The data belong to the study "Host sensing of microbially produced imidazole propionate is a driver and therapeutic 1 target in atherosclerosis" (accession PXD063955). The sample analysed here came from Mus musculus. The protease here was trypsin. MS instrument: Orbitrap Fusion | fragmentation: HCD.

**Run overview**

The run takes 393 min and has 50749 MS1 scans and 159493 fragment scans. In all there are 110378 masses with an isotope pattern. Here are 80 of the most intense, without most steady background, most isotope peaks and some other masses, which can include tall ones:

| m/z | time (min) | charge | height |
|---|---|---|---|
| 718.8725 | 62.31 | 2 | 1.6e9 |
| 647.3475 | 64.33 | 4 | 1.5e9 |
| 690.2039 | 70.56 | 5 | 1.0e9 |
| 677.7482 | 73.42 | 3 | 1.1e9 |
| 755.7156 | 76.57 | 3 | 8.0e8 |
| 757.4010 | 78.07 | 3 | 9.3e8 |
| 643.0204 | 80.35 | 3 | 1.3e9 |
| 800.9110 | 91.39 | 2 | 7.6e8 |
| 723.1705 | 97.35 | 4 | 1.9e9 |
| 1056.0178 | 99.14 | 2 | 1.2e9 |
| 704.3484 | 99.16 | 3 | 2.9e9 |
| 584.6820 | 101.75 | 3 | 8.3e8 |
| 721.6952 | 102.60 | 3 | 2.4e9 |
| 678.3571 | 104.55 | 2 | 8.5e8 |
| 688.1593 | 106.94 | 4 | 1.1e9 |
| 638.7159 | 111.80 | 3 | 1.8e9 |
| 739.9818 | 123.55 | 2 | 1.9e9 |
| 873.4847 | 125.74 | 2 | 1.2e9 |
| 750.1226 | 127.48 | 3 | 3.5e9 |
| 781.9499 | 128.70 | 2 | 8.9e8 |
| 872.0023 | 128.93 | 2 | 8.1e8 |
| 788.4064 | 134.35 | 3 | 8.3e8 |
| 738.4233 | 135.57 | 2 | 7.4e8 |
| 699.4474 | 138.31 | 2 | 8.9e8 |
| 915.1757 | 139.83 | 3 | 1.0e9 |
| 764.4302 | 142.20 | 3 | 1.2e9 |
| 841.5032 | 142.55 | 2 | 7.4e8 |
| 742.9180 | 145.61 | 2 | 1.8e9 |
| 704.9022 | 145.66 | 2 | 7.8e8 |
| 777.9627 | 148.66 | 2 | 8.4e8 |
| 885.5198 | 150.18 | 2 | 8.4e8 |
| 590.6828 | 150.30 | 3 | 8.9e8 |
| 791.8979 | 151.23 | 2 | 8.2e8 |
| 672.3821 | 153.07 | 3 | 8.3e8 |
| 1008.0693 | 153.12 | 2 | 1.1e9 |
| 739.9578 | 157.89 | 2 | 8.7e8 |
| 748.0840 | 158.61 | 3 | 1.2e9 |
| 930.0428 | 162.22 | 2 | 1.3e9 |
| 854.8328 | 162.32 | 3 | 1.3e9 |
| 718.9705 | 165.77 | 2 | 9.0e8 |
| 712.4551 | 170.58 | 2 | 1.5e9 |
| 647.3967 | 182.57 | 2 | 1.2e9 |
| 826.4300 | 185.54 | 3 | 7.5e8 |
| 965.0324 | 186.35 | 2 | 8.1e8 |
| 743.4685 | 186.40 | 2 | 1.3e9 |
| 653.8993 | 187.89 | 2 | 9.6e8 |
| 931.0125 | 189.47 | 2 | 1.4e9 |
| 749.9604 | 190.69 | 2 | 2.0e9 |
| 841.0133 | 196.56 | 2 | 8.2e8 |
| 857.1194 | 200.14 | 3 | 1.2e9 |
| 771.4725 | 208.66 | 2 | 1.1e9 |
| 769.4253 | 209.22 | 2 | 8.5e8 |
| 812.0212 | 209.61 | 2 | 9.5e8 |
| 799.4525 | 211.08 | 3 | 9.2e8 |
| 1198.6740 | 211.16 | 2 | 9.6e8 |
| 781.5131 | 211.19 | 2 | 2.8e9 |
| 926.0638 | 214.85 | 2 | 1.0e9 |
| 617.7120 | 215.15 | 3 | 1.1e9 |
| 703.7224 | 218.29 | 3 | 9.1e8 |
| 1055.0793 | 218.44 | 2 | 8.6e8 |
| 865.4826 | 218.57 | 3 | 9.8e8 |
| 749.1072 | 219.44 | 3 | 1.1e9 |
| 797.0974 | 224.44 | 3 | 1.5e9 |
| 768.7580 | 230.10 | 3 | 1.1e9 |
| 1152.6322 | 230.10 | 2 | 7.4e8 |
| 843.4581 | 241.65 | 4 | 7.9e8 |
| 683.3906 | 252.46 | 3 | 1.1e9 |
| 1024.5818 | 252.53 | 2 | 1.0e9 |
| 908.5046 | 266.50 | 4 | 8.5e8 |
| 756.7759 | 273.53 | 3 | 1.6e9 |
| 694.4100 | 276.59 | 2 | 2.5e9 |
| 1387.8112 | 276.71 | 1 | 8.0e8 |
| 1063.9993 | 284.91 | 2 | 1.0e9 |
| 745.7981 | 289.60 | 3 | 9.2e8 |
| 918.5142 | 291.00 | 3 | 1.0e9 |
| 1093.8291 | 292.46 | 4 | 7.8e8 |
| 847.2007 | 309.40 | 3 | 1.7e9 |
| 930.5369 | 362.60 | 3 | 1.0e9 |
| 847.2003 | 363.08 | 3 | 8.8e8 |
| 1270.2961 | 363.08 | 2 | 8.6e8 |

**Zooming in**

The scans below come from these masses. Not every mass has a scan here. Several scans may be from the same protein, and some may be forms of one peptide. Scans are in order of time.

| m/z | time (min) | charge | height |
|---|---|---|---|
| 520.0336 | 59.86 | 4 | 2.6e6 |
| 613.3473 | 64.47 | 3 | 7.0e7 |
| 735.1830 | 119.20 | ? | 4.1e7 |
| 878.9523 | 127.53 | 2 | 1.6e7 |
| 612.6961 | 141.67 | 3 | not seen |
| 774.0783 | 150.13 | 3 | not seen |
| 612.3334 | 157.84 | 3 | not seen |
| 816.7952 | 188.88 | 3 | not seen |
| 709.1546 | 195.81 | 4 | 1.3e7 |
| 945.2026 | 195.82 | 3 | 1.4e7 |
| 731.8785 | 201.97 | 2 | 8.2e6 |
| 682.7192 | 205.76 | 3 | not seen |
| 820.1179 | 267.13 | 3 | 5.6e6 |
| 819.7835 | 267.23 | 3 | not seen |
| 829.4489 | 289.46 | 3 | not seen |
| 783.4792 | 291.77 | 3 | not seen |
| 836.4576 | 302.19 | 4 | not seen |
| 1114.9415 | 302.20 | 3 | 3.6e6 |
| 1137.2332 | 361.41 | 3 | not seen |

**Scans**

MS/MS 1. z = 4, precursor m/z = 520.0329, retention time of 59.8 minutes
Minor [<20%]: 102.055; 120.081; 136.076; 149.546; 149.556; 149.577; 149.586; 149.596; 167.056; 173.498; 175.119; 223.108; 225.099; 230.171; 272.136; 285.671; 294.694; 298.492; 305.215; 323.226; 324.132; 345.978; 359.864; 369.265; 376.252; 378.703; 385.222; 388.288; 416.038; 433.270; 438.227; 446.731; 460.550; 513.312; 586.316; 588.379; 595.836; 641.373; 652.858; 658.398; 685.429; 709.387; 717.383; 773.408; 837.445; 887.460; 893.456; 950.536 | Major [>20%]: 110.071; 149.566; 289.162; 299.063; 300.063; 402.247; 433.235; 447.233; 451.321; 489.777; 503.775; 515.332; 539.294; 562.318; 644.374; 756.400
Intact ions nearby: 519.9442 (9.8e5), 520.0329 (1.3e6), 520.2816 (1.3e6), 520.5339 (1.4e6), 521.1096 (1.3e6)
Fragment ions:
  447.233 b5^2
  539.294 b7^2
  402.247 y3
  503.775 b6^2
  515.332 y4
  110.071 imm(H)
  756.400 b4
  644.374 y5
  289.162 y2
  378.703 b4^2
  652.858 b9^2
  175.119 y1
  102.055 imm(E)
  359.864 b7^3
  272.136 y2-17
  717.383 b10^2
  305.215 whole tag
  641.373 b3
  595.836 b8^2
  298.492 b5^3
  887.460 y7
  285.671 b2^2
  438.227 b5-18^2
  433.270 b1
  385.222 y3-17
  893.456 b5
  324.132 int(HAD)
Suggested sequence: [+304.2071]-QHADHLALNEEIINR
Confidence in the match: secure
Other candidates: -

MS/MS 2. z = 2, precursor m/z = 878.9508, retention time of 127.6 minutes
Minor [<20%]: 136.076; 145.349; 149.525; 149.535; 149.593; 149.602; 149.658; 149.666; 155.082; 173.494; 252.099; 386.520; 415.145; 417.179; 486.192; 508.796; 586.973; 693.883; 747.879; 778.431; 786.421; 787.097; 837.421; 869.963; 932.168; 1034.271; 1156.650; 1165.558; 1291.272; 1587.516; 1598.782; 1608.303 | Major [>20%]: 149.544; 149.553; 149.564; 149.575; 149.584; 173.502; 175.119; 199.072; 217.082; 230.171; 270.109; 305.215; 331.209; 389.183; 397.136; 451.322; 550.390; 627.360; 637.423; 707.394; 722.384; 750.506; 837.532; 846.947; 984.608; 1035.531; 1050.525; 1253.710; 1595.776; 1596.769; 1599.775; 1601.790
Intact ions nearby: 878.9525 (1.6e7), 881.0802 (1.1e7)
Fragment ions:
  722.384 y6
  1050.525 y10
  331.209 y3
  175.119 y1
  1035.531 b8
  707.394 b4
  305.215 whole tag
  1165.558 y11
  778.431 b5
  869.963 prec-18^2
  136.076 imm(Y)
  837.421 y7
Suggested sequence: [+304.2071]-TSVDAAADYVEGVR
Confidence in the match: probable
Other candidates: -

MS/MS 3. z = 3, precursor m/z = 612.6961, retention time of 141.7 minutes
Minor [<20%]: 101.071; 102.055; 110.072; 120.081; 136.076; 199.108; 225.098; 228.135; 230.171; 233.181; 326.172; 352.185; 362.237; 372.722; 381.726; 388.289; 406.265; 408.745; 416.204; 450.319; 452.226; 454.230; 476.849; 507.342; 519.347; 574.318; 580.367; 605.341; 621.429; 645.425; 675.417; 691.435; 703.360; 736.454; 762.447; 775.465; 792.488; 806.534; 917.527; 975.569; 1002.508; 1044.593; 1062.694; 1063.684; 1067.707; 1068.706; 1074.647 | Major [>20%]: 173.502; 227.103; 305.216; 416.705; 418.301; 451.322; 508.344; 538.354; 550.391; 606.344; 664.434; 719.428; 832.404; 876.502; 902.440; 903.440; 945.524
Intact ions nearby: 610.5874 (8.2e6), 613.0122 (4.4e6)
Fragment ions:
  451.322 y1
  606.344 b3
  719.428 b4
  945.524 b6
  664.434 y3
  305.216 whole tag
  550.391 y2
  102.055 imm(E)
  326.172 int(DIP)
  775.465 y4-17
  101.071 imm(Q)
  691.435 a4
  917.527 a6
  1044.593 b7
  454.230 int(PEVQ)
  792.488 y4
Suggested sequence: [+304.2071]-SVDIPEVQNVK[+304.2071]
Confidence in the match: secure
Other candidates: -
Probably mixed in: [+304.2071]-GPDEEAVVDLGK[+304.2071] (3+), giving y2 508.344, b3 574.318, y3 621.429, b4 703.360, y4 736.454, b5 832.404, b6 903.440, b7 1002.508

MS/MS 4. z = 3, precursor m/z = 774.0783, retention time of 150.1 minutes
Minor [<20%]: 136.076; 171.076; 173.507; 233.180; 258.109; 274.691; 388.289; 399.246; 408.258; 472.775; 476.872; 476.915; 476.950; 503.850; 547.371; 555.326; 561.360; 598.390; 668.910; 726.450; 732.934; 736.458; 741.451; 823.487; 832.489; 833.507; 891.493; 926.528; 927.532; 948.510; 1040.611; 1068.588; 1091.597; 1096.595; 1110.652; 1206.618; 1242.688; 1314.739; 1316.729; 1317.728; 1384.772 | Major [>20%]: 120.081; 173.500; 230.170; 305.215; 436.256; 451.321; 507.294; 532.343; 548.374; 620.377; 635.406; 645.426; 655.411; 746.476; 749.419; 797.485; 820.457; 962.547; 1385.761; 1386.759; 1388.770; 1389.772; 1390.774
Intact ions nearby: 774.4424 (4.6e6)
Fragment ions:
  548.374 y2
  451.321 y1
  645.426 b4
  120.081 imm(F)
  305.215 whole tag
  532.343 b3
  962.547 b7
  746.476 b5
  635.406 y3
  823.487 y5
  274.691 y2^2
  1091.597 b8
  1206.618 b9
  1096.595 y8-18
  833.507 b6
  736.458 y4
Suggested sequence: [+304.2071]-GGLLTSEEDSGFSTSPK[+304.2071]
Confidence in the match: secure
Other candidates: -
Probably mixed in: [+304.2071]-MAIEAAGFK[+304.2071] (2+), giving b2 507.294, y2 598.390, b3 620.377, y3 655.411, y4 726.450, b4 749.419, y5 797.485, b5 820.457, b6 891.493, y6 926.528, y8 1110.652

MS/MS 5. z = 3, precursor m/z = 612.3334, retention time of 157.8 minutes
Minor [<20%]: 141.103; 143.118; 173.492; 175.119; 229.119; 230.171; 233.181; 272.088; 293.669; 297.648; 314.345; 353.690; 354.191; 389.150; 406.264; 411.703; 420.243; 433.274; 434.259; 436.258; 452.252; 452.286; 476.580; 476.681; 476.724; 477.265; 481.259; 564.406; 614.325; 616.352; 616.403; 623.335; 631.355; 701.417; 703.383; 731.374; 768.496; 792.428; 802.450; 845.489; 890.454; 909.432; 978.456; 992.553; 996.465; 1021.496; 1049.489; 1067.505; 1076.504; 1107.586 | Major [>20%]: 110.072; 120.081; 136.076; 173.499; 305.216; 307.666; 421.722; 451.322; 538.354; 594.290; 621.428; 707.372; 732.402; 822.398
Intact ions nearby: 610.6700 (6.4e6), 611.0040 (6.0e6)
Fragment ions:
  451.322 y1
  120.081 imm(F)
  594.290 b2
  621.428 y3
  822.398 b4
  305.216 whole tag
  707.372 b3
  564.406 y2
  978.456 b6-18
  434.259 b1
  1067.505 b7
  768.496 y4
  406.264 a1
  996.465 b6
  389.150 int(C[+57.0215]LD)
  909.432 b5
  1049.489 b7-18
Suggested sequence: [+304.2071]-EC[+57.0215]LDSSAFGIK[+304.2071]
Confidence in the match: secure
Other candidates: -

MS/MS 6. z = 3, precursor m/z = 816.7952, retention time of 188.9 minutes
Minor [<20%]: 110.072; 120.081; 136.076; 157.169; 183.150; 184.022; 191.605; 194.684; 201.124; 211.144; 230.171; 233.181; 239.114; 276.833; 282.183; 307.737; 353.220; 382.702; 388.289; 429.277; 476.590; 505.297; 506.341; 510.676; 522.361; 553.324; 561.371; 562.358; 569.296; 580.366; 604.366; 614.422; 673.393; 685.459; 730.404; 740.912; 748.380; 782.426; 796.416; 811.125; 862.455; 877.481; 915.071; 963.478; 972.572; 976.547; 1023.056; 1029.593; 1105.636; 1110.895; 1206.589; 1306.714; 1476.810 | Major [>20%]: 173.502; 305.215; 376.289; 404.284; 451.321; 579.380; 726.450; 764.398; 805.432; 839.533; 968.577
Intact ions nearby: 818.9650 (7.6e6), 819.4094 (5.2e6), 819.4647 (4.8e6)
Fragment ions:
  404.284 b1
  451.321 y1
  376.289 a1
  726.450 y3
  839.533 y4
  305.215 whole tag
  805.432 b13^2
  579.380 y2
  968.577 y5
  110.072 imm(H)
  685.459 b4
  1023.056 y16^2
  972.572 b7
  811.125 prec-17^3
  1105.636 y6
  1029.593 b8
  614.422 b3
  740.912 b12^2
  120.081 imm(F)
  562.358 y2-17
  183.150 int(PL-28)
  1476.810 y10
  569.296 int(PLAATD)
  1306.714 y8
  282.183 int(PLA)
  561.371 y2-18
  211.144 int(PL)
  730.404 y10-17^2
  553.324 y6^2
  353.220 int(PLAA)
Suggested sequence: [+304.2071]-VPLAATDGLNSHELFQK[+304.2071]
Confidence in the match: secure
Other candidates: -

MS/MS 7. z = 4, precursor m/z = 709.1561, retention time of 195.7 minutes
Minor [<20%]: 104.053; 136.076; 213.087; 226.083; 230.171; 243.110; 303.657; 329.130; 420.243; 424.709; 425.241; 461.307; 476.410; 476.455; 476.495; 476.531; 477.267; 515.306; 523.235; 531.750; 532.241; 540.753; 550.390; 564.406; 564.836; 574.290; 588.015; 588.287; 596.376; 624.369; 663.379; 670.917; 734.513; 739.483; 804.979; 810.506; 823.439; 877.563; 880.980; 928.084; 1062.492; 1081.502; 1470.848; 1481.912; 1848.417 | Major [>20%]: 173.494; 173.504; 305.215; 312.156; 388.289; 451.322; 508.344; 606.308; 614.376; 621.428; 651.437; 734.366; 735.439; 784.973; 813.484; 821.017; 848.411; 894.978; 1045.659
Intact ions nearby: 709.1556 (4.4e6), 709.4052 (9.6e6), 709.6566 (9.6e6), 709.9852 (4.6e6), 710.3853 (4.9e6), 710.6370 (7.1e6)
Fragment ions:
  451.322 y1
  735.439 b11^2
  813.484 b13^2
  305.215 whole tag
  614.376 b9^2
  651.437 y3
  784.973 b12^2
  670.917 b10^2
  550.390 y2
  104.053 imm(M)
  564.836 b8^2
  515.306 b7^2
Suggested sequence: [+304.2071]-AALRPTDVVLEVGPGTGNMTVK[+304.2071]
Confidence in the match: secure
Other candidates: -

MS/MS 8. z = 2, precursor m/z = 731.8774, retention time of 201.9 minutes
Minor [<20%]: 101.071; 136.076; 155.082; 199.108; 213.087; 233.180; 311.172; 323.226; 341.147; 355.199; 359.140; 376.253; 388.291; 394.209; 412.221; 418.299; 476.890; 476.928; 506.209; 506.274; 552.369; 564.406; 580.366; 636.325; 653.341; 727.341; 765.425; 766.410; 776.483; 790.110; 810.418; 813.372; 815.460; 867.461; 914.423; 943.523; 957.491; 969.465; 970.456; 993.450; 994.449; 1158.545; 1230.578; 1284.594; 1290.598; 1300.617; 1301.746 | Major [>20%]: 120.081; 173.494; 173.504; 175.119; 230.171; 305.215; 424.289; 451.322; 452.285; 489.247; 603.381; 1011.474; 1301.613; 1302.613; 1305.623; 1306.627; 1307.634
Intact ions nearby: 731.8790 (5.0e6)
Fragment ions:
  1011.474 y8
  452.285 b1
  120.081 imm(F)
  305.215 whole tag
  175.119 y1
  424.289 a1
  489.247 y4-17
  957.491 b5
  359.140 int(PTC[+57.0215])
  994.449 y8-17
  506.274 y4
  813.372 y6
  810.418 b4
  653.341 y5
  506.209 int(PTC[+57.0215]F)
  914.423 y7
  636.325 y5-17
Suggested sequence: [+304.2071]-FPTC[+57.0215]FPSFR
Confidence in the match: secure
Other candidates: -

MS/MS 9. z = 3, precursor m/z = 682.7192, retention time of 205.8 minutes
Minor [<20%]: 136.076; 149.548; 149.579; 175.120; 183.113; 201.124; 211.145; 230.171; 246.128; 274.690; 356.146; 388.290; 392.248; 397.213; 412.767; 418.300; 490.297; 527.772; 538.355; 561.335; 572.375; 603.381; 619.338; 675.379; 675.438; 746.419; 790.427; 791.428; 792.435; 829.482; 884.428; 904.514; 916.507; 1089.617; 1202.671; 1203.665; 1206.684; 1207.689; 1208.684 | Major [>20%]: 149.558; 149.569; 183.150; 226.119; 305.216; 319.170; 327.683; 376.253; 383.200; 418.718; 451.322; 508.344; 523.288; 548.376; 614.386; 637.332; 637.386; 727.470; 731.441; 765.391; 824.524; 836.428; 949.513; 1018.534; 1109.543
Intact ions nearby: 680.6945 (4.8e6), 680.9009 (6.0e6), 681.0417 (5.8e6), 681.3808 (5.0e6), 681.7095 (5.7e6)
Fragment ions:
  824.524 y4
  451.322 y1
  836.428 b5
  614.386 y2
  765.391 b4
  949.513 b6
  305.216 whole tag
  523.288 b2
  637.332 b3
  727.470 y3
  1109.543 b7
  392.248 b1
  412.767 y4^2
  136.076 imm(Y)
Suggested sequence: [+304.2071]-SMNQAIC[+57.0215]IPLYK[+304.2071]
Confidence in the match: secure
Other candidates: -

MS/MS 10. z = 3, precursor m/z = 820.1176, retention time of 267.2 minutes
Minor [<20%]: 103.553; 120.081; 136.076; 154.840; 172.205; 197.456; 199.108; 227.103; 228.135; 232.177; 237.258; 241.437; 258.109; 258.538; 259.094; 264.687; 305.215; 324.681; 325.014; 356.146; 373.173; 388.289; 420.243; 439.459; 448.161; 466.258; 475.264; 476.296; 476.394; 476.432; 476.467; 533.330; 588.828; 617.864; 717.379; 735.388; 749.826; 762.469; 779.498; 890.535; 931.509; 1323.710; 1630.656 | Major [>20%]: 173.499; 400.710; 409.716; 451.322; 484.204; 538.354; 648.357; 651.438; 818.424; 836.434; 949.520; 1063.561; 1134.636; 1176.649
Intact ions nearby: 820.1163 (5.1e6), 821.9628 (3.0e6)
Fragment ions:
  538.354 y2
  1063.561 b7
  836.434 b5
  1134.636 y7
  451.322 y1
  818.424 b5-18
  651.438 y3
  1176.649 b8
  949.520 b6
  648.357 b3
  484.204 int(PEEQ)
  227.103 int(PE)
  356.146 int(PEE)
  120.081 imm(F)
  533.330 b2
  305.215 whole tag
  717.379 b4-18
  420.243 b1
  779.498 y4
  1323.710 b9
  931.509 b6-18
  258.109 int(EQ)
  735.388 b4
  228.135 int(LN)
  259.094 int(EE)
  890.535 y5-18
  762.469 y4-17
  199.108 int(PE-28)
Suggested sequence: [+304.2071]-DLDSTLNIFPEEQISK[+304.2071] via the M+1 peak
Confidence in the match: secure
Other candidates: -

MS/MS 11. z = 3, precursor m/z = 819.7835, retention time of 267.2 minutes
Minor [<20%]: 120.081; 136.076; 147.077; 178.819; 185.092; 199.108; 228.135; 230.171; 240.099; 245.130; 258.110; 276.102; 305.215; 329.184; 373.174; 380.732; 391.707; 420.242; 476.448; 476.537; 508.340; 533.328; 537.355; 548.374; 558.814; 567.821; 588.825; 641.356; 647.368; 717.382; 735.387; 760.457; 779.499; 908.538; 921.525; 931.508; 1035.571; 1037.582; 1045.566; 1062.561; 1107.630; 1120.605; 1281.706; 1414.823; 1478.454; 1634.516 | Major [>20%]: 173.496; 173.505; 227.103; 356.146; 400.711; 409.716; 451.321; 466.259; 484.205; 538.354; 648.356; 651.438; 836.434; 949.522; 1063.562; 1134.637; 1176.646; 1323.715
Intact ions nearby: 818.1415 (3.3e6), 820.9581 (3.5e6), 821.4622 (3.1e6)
Fragment ions:
  538.354 y2
  1063.562 b7
  1134.637 y7
  451.321 y1
  836.434 b5
  1176.646 b8
  227.103 int(PE)
  648.356 b3
  651.438 y3
  484.205 int(PEEQ)
  1323.715 b9
  949.522 b6
  356.146 int(PEE)
  120.081 imm(F)
  779.499 y4
  735.387 b4
  567.821 y7^2
  199.108 int(PE-28)
  931.508 b6-18
  305.215 whole tag
  908.538 y5
  420.242 b1
  228.135 int(LN)
  641.356 y8^2
  717.382 b4-18
  1035.571 a7
  1281.706 y8
  329.184 int(TLN)
  1037.582 y6
  533.328 b2
  921.525 a6
  558.814 y7-18^2
  240.099 int(EQ-18)
  245.130 int(FP)
  258.110 int(EQ)
Suggested sequence: [+304.2071]-DLDSTLNIFPEEQISK[+304.2071]
Confidence in the match: secure
Other candidates: -

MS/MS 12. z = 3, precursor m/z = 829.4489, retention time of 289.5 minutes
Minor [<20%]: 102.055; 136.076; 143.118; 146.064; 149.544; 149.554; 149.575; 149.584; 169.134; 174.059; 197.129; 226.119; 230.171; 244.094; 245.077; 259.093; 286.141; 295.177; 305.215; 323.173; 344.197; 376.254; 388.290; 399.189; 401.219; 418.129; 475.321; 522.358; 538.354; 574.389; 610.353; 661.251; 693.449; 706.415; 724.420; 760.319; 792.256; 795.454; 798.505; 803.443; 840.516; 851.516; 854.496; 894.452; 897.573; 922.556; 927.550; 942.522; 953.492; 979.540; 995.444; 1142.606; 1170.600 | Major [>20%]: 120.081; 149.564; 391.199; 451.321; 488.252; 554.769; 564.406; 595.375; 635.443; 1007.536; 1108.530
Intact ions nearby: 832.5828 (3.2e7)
Fragment ions:
  451.321 y1
  1108.530 b7
  120.081 imm(F)
  635.443 y3
  522.358 y2
  995.444 b6
  851.516 y5
  305.215 whole tag
  344.197 int(PVF)
  102.055 imm(E)
  922.556 y6
  376.254 b1
Suggested sequence: [+304.2071]-ASC[+57.0215]EENLPVFIASELAK[+304.2071]
Confidence in the match: probable
Other candidates: -

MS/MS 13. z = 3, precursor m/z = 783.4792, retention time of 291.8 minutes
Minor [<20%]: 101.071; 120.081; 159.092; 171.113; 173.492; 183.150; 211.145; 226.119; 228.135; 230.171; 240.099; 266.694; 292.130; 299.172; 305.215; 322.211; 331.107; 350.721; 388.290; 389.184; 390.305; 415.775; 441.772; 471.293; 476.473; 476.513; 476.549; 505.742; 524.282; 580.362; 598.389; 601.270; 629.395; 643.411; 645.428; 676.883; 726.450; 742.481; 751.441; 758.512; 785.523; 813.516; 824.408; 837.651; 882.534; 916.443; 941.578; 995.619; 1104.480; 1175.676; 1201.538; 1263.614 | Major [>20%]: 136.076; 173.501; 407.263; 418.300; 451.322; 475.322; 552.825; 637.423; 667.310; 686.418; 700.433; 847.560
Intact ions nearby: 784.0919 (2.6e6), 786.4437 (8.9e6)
Fragment ions:
  847.560 y5
  418.300 b1
  451.322 y1
  637.423 y3
  700.433 b4
  136.076 imm(Y)
  941.578 b6
  813.516 b5
  643.411 b3
  305.215 whole tag
  415.775 y5-17^2
  1175.676 b8
  299.172 int(QGL)
  524.282 int(PQGLQ)
  390.305 a1
  785.523 a5
  101.071 imm(Q)
Suggested sequence: [+304.2071]-LPQGLQYALNVPISVK[+304.2071]
Confidence in the match: secure
Other candidates: -

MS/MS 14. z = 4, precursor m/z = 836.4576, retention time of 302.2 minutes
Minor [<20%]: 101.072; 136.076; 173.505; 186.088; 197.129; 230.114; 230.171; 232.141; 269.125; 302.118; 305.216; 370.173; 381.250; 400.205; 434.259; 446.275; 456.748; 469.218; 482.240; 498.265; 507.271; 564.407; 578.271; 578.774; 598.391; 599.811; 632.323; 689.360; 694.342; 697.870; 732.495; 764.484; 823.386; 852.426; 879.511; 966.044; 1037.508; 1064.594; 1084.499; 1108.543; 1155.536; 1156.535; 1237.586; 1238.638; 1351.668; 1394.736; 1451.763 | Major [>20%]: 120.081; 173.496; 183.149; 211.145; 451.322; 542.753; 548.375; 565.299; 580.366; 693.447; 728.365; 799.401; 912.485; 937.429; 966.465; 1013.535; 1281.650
Fragment ions:
  451.322 y1
  912.485 b5
  799.401 b4
  580.366 y2
  728.365 b3
  1281.650 b9-18
  565.299 b2
  693.447 y3
  1013.535 b6
  183.149 int(IP-28)
  211.145 int(IP)
  764.484 y4
  879.511 y5
  689.360 y11-17^2
  305.216 whole tag
  966.044 y17^2
  136.076 imm(Y)
  186.088 int(QG)
  1451.763 y12
  230.114 int(TQ)
  434.259 b1
  101.072 imm(Q)
  1394.736 y11
  697.870 y11^2
  381.250 int(PIIG)
  1064.594 y7
Suggested sequence: [+304.2071]-EMYALTQGTIPIIGVGGVSSGQDALEK[+304.2071]
Confidence in the match: secure
Other candidates: -
Probably mixed in: [+304.2071]-EMEENFALEAANYQDTIGR (3+), giving y2 232.141, y4 446.275, b3 694.342, b4 823.386, y7 852.426, b5 937.429, y8 966.465, y9 1037.508, b6 1084.499, y10 1108.543, b7 1155.536, y11 1237.586

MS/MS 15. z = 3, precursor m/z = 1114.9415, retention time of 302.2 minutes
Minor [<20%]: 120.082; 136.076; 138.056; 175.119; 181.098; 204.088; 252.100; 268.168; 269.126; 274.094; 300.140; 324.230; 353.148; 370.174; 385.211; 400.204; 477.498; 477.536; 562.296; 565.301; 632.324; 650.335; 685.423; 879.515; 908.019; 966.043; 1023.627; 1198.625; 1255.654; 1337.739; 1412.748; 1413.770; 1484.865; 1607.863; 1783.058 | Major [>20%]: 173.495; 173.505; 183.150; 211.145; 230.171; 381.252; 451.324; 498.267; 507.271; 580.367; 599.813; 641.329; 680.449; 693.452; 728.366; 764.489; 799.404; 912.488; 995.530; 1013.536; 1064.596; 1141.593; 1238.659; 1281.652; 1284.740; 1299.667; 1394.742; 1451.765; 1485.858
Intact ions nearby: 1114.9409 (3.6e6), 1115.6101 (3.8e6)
Same neutral mass as scan 14, at another charge and at about the same time. Shared peaks include scan 14's y2, y3, y4, y5, y7, y11, y12 and y17^2.
Fragment ions:
  912.488 b5
  451.324 y1
  799.404 b4
  1013.536 b6
  1281.652 b9-18
  728.366 b3
  211.145 int(IP)
  1394.742 y11
  764.489 y4
  580.367 y2
  1238.659 y9
  183.150 int(IP-28)
  1299.667 b9
  693.452 y3
  1064.596 y7
  381.252 int(PIIG)
  1141.593 b7
  995.530 b6-18
  1451.765 y12
  879.515 y5
  1607.863 y14
  136.076 imm(Y)
  565.301 b2
  1198.625 b8
  1337.739 y10
  1412.748 b10
  324.230 int(IPI)
  966.043 y17^2
Suggested sequence: [+304.2071]-EMYALTQGTIPIIGVGGVSSGQDALEK[+304.2071]
Confidence in the match: secure
Other candidates: -

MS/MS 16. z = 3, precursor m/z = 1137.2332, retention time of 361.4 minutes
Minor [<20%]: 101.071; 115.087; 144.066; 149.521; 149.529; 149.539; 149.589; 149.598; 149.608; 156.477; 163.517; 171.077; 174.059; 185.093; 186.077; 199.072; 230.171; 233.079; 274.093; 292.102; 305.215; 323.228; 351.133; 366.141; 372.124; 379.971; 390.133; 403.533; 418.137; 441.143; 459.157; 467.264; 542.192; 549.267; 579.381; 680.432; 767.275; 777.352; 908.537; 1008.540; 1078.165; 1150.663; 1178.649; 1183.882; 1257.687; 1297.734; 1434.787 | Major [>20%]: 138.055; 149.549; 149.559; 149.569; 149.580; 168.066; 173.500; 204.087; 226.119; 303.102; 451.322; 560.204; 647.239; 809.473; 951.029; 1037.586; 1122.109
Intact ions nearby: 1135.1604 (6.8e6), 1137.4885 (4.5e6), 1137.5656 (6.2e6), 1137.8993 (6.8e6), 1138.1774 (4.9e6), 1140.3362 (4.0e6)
Fragment ions:
  951.029 y13^2
  451.322 y1
  303.102 b2
  1037.586 y6
  560.204 b5-18
  1122.109 y17^2
  647.239 b6-18
  809.473 y4
  372.124 b3-18
  680.432 y3
  467.264 int(PQLQ)
  1150.663 y7
  1178.649 y18^2
  1434.787 y9
  1008.540 y14^2
  579.381 y2
  1257.687 y20^2
  459.157 b4-18
  1297.734 y8
  305.215 whole tag
  908.537 y5
  390.133 b3
  174.059 b1
  101.071 imm(Q)
Suggested sequence: [+42.0106]-MESSTSSSGSALGAVDPQLQHFIEVETQK[+304.2071]
Confidence in the match: secure
Other candidates: -

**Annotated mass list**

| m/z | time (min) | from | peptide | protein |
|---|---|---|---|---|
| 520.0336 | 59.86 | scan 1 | [+304.2071]-QHADHLALNEEIINR | Macf1 |
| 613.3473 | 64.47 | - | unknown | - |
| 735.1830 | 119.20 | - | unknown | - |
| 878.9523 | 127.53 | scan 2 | [+304.2071]-TSVDAAADYVEGVR | Dhodh |
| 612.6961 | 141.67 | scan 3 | [+304.2071]-SVDIPEVQNVK[+304.2071] | Macf1 |
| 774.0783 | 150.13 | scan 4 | [+304.2071]-GGLLTSEEDSGFSTSPK[+304.2071] | Znf148 |
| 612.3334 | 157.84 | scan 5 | [+304.2071]-EC[+57.0215]LDSSAFGIK[+304.2071] | Macf1 |
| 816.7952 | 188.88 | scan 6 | [+304.2071]-VPLAATDGLNSHELFQK[+304.2071] | Macf1 |
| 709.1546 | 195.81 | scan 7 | [+304.2071]-AALRPTDVVLEVGPGTGNMTVK[+304.2071] | Dimt1 |
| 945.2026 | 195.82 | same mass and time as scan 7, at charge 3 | [+304.2071]-AALRPTDVVLEVGPGTGNMTVK[+304.2071] | Dimt1 |
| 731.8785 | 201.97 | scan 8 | [+304.2071]-FPTC[+57.0215]FPSFR | Anapc4 |
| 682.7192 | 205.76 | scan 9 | [+304.2071]-SMNQAIC[+57.0215]IPLYK[+304.2071] | Anapc4 |
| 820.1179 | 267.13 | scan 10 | [+304.2071]-DLDSTLNIFPEEQISK[+304.2071] via the M+1 peak | Macf1 |
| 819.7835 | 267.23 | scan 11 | [+304.2071]-DLDSTLNIFPEEQISK[+304.2071] | Macf1 |
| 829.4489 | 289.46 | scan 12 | [+304.2071]-ASC[+57.0215]EENLPVFIASELAK[+304.2071] | Macf1 |
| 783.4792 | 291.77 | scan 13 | [+304.2071]-LPQGLQYALNVPISVK[+304.2071] | Znf148 |
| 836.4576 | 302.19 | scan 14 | [+304.2071]-EMYALTQGTIPIIGVGGVSSGQDALEK[+304.2071] | Dhodh |
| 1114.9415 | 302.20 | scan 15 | [+304.2071]-EMYALTQGTIPIIGVGGVSSGQDALEK[+304.2071] | Dhodh |
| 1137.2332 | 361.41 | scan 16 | [+42.0106]-MESSTSSSGSALGAVDPQLQHFIEVETQK[+304.2071] | Timm8a1 |

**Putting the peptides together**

- Scans 1, 3, 5, 6, 10, 11 and 12: 6 peptides of Microtubule-actin cross-linking factor 1, isoforms 6/7 (Macf1, Q69ZZ9). These scans cover residues 200-210, 603-619, 787-802, 1057-1067, 1078-1094 and 1414-1428 of its 3305 residues.
- Scans 2, 14 and 15: 2 peptides of Dihydroorotate dehydrogenase (quinone), mitochondrial (Dhodh, O35435). These scans cover residues 186-199 and 318-344 of its 395 residues.
- Scans 4 and 13: 2 peptides of Zinc finger protein 148 (Znf148, Q61624). These scans cover residues 100-115 and 292-308 of its 794 residues.
- Scans 8 and 9: 2 peptides of Anaphase-promoting complex subunit 4 (Anapc4, Q91W96). These scans cover residues 4-12 and 547-558 of its 807 residues.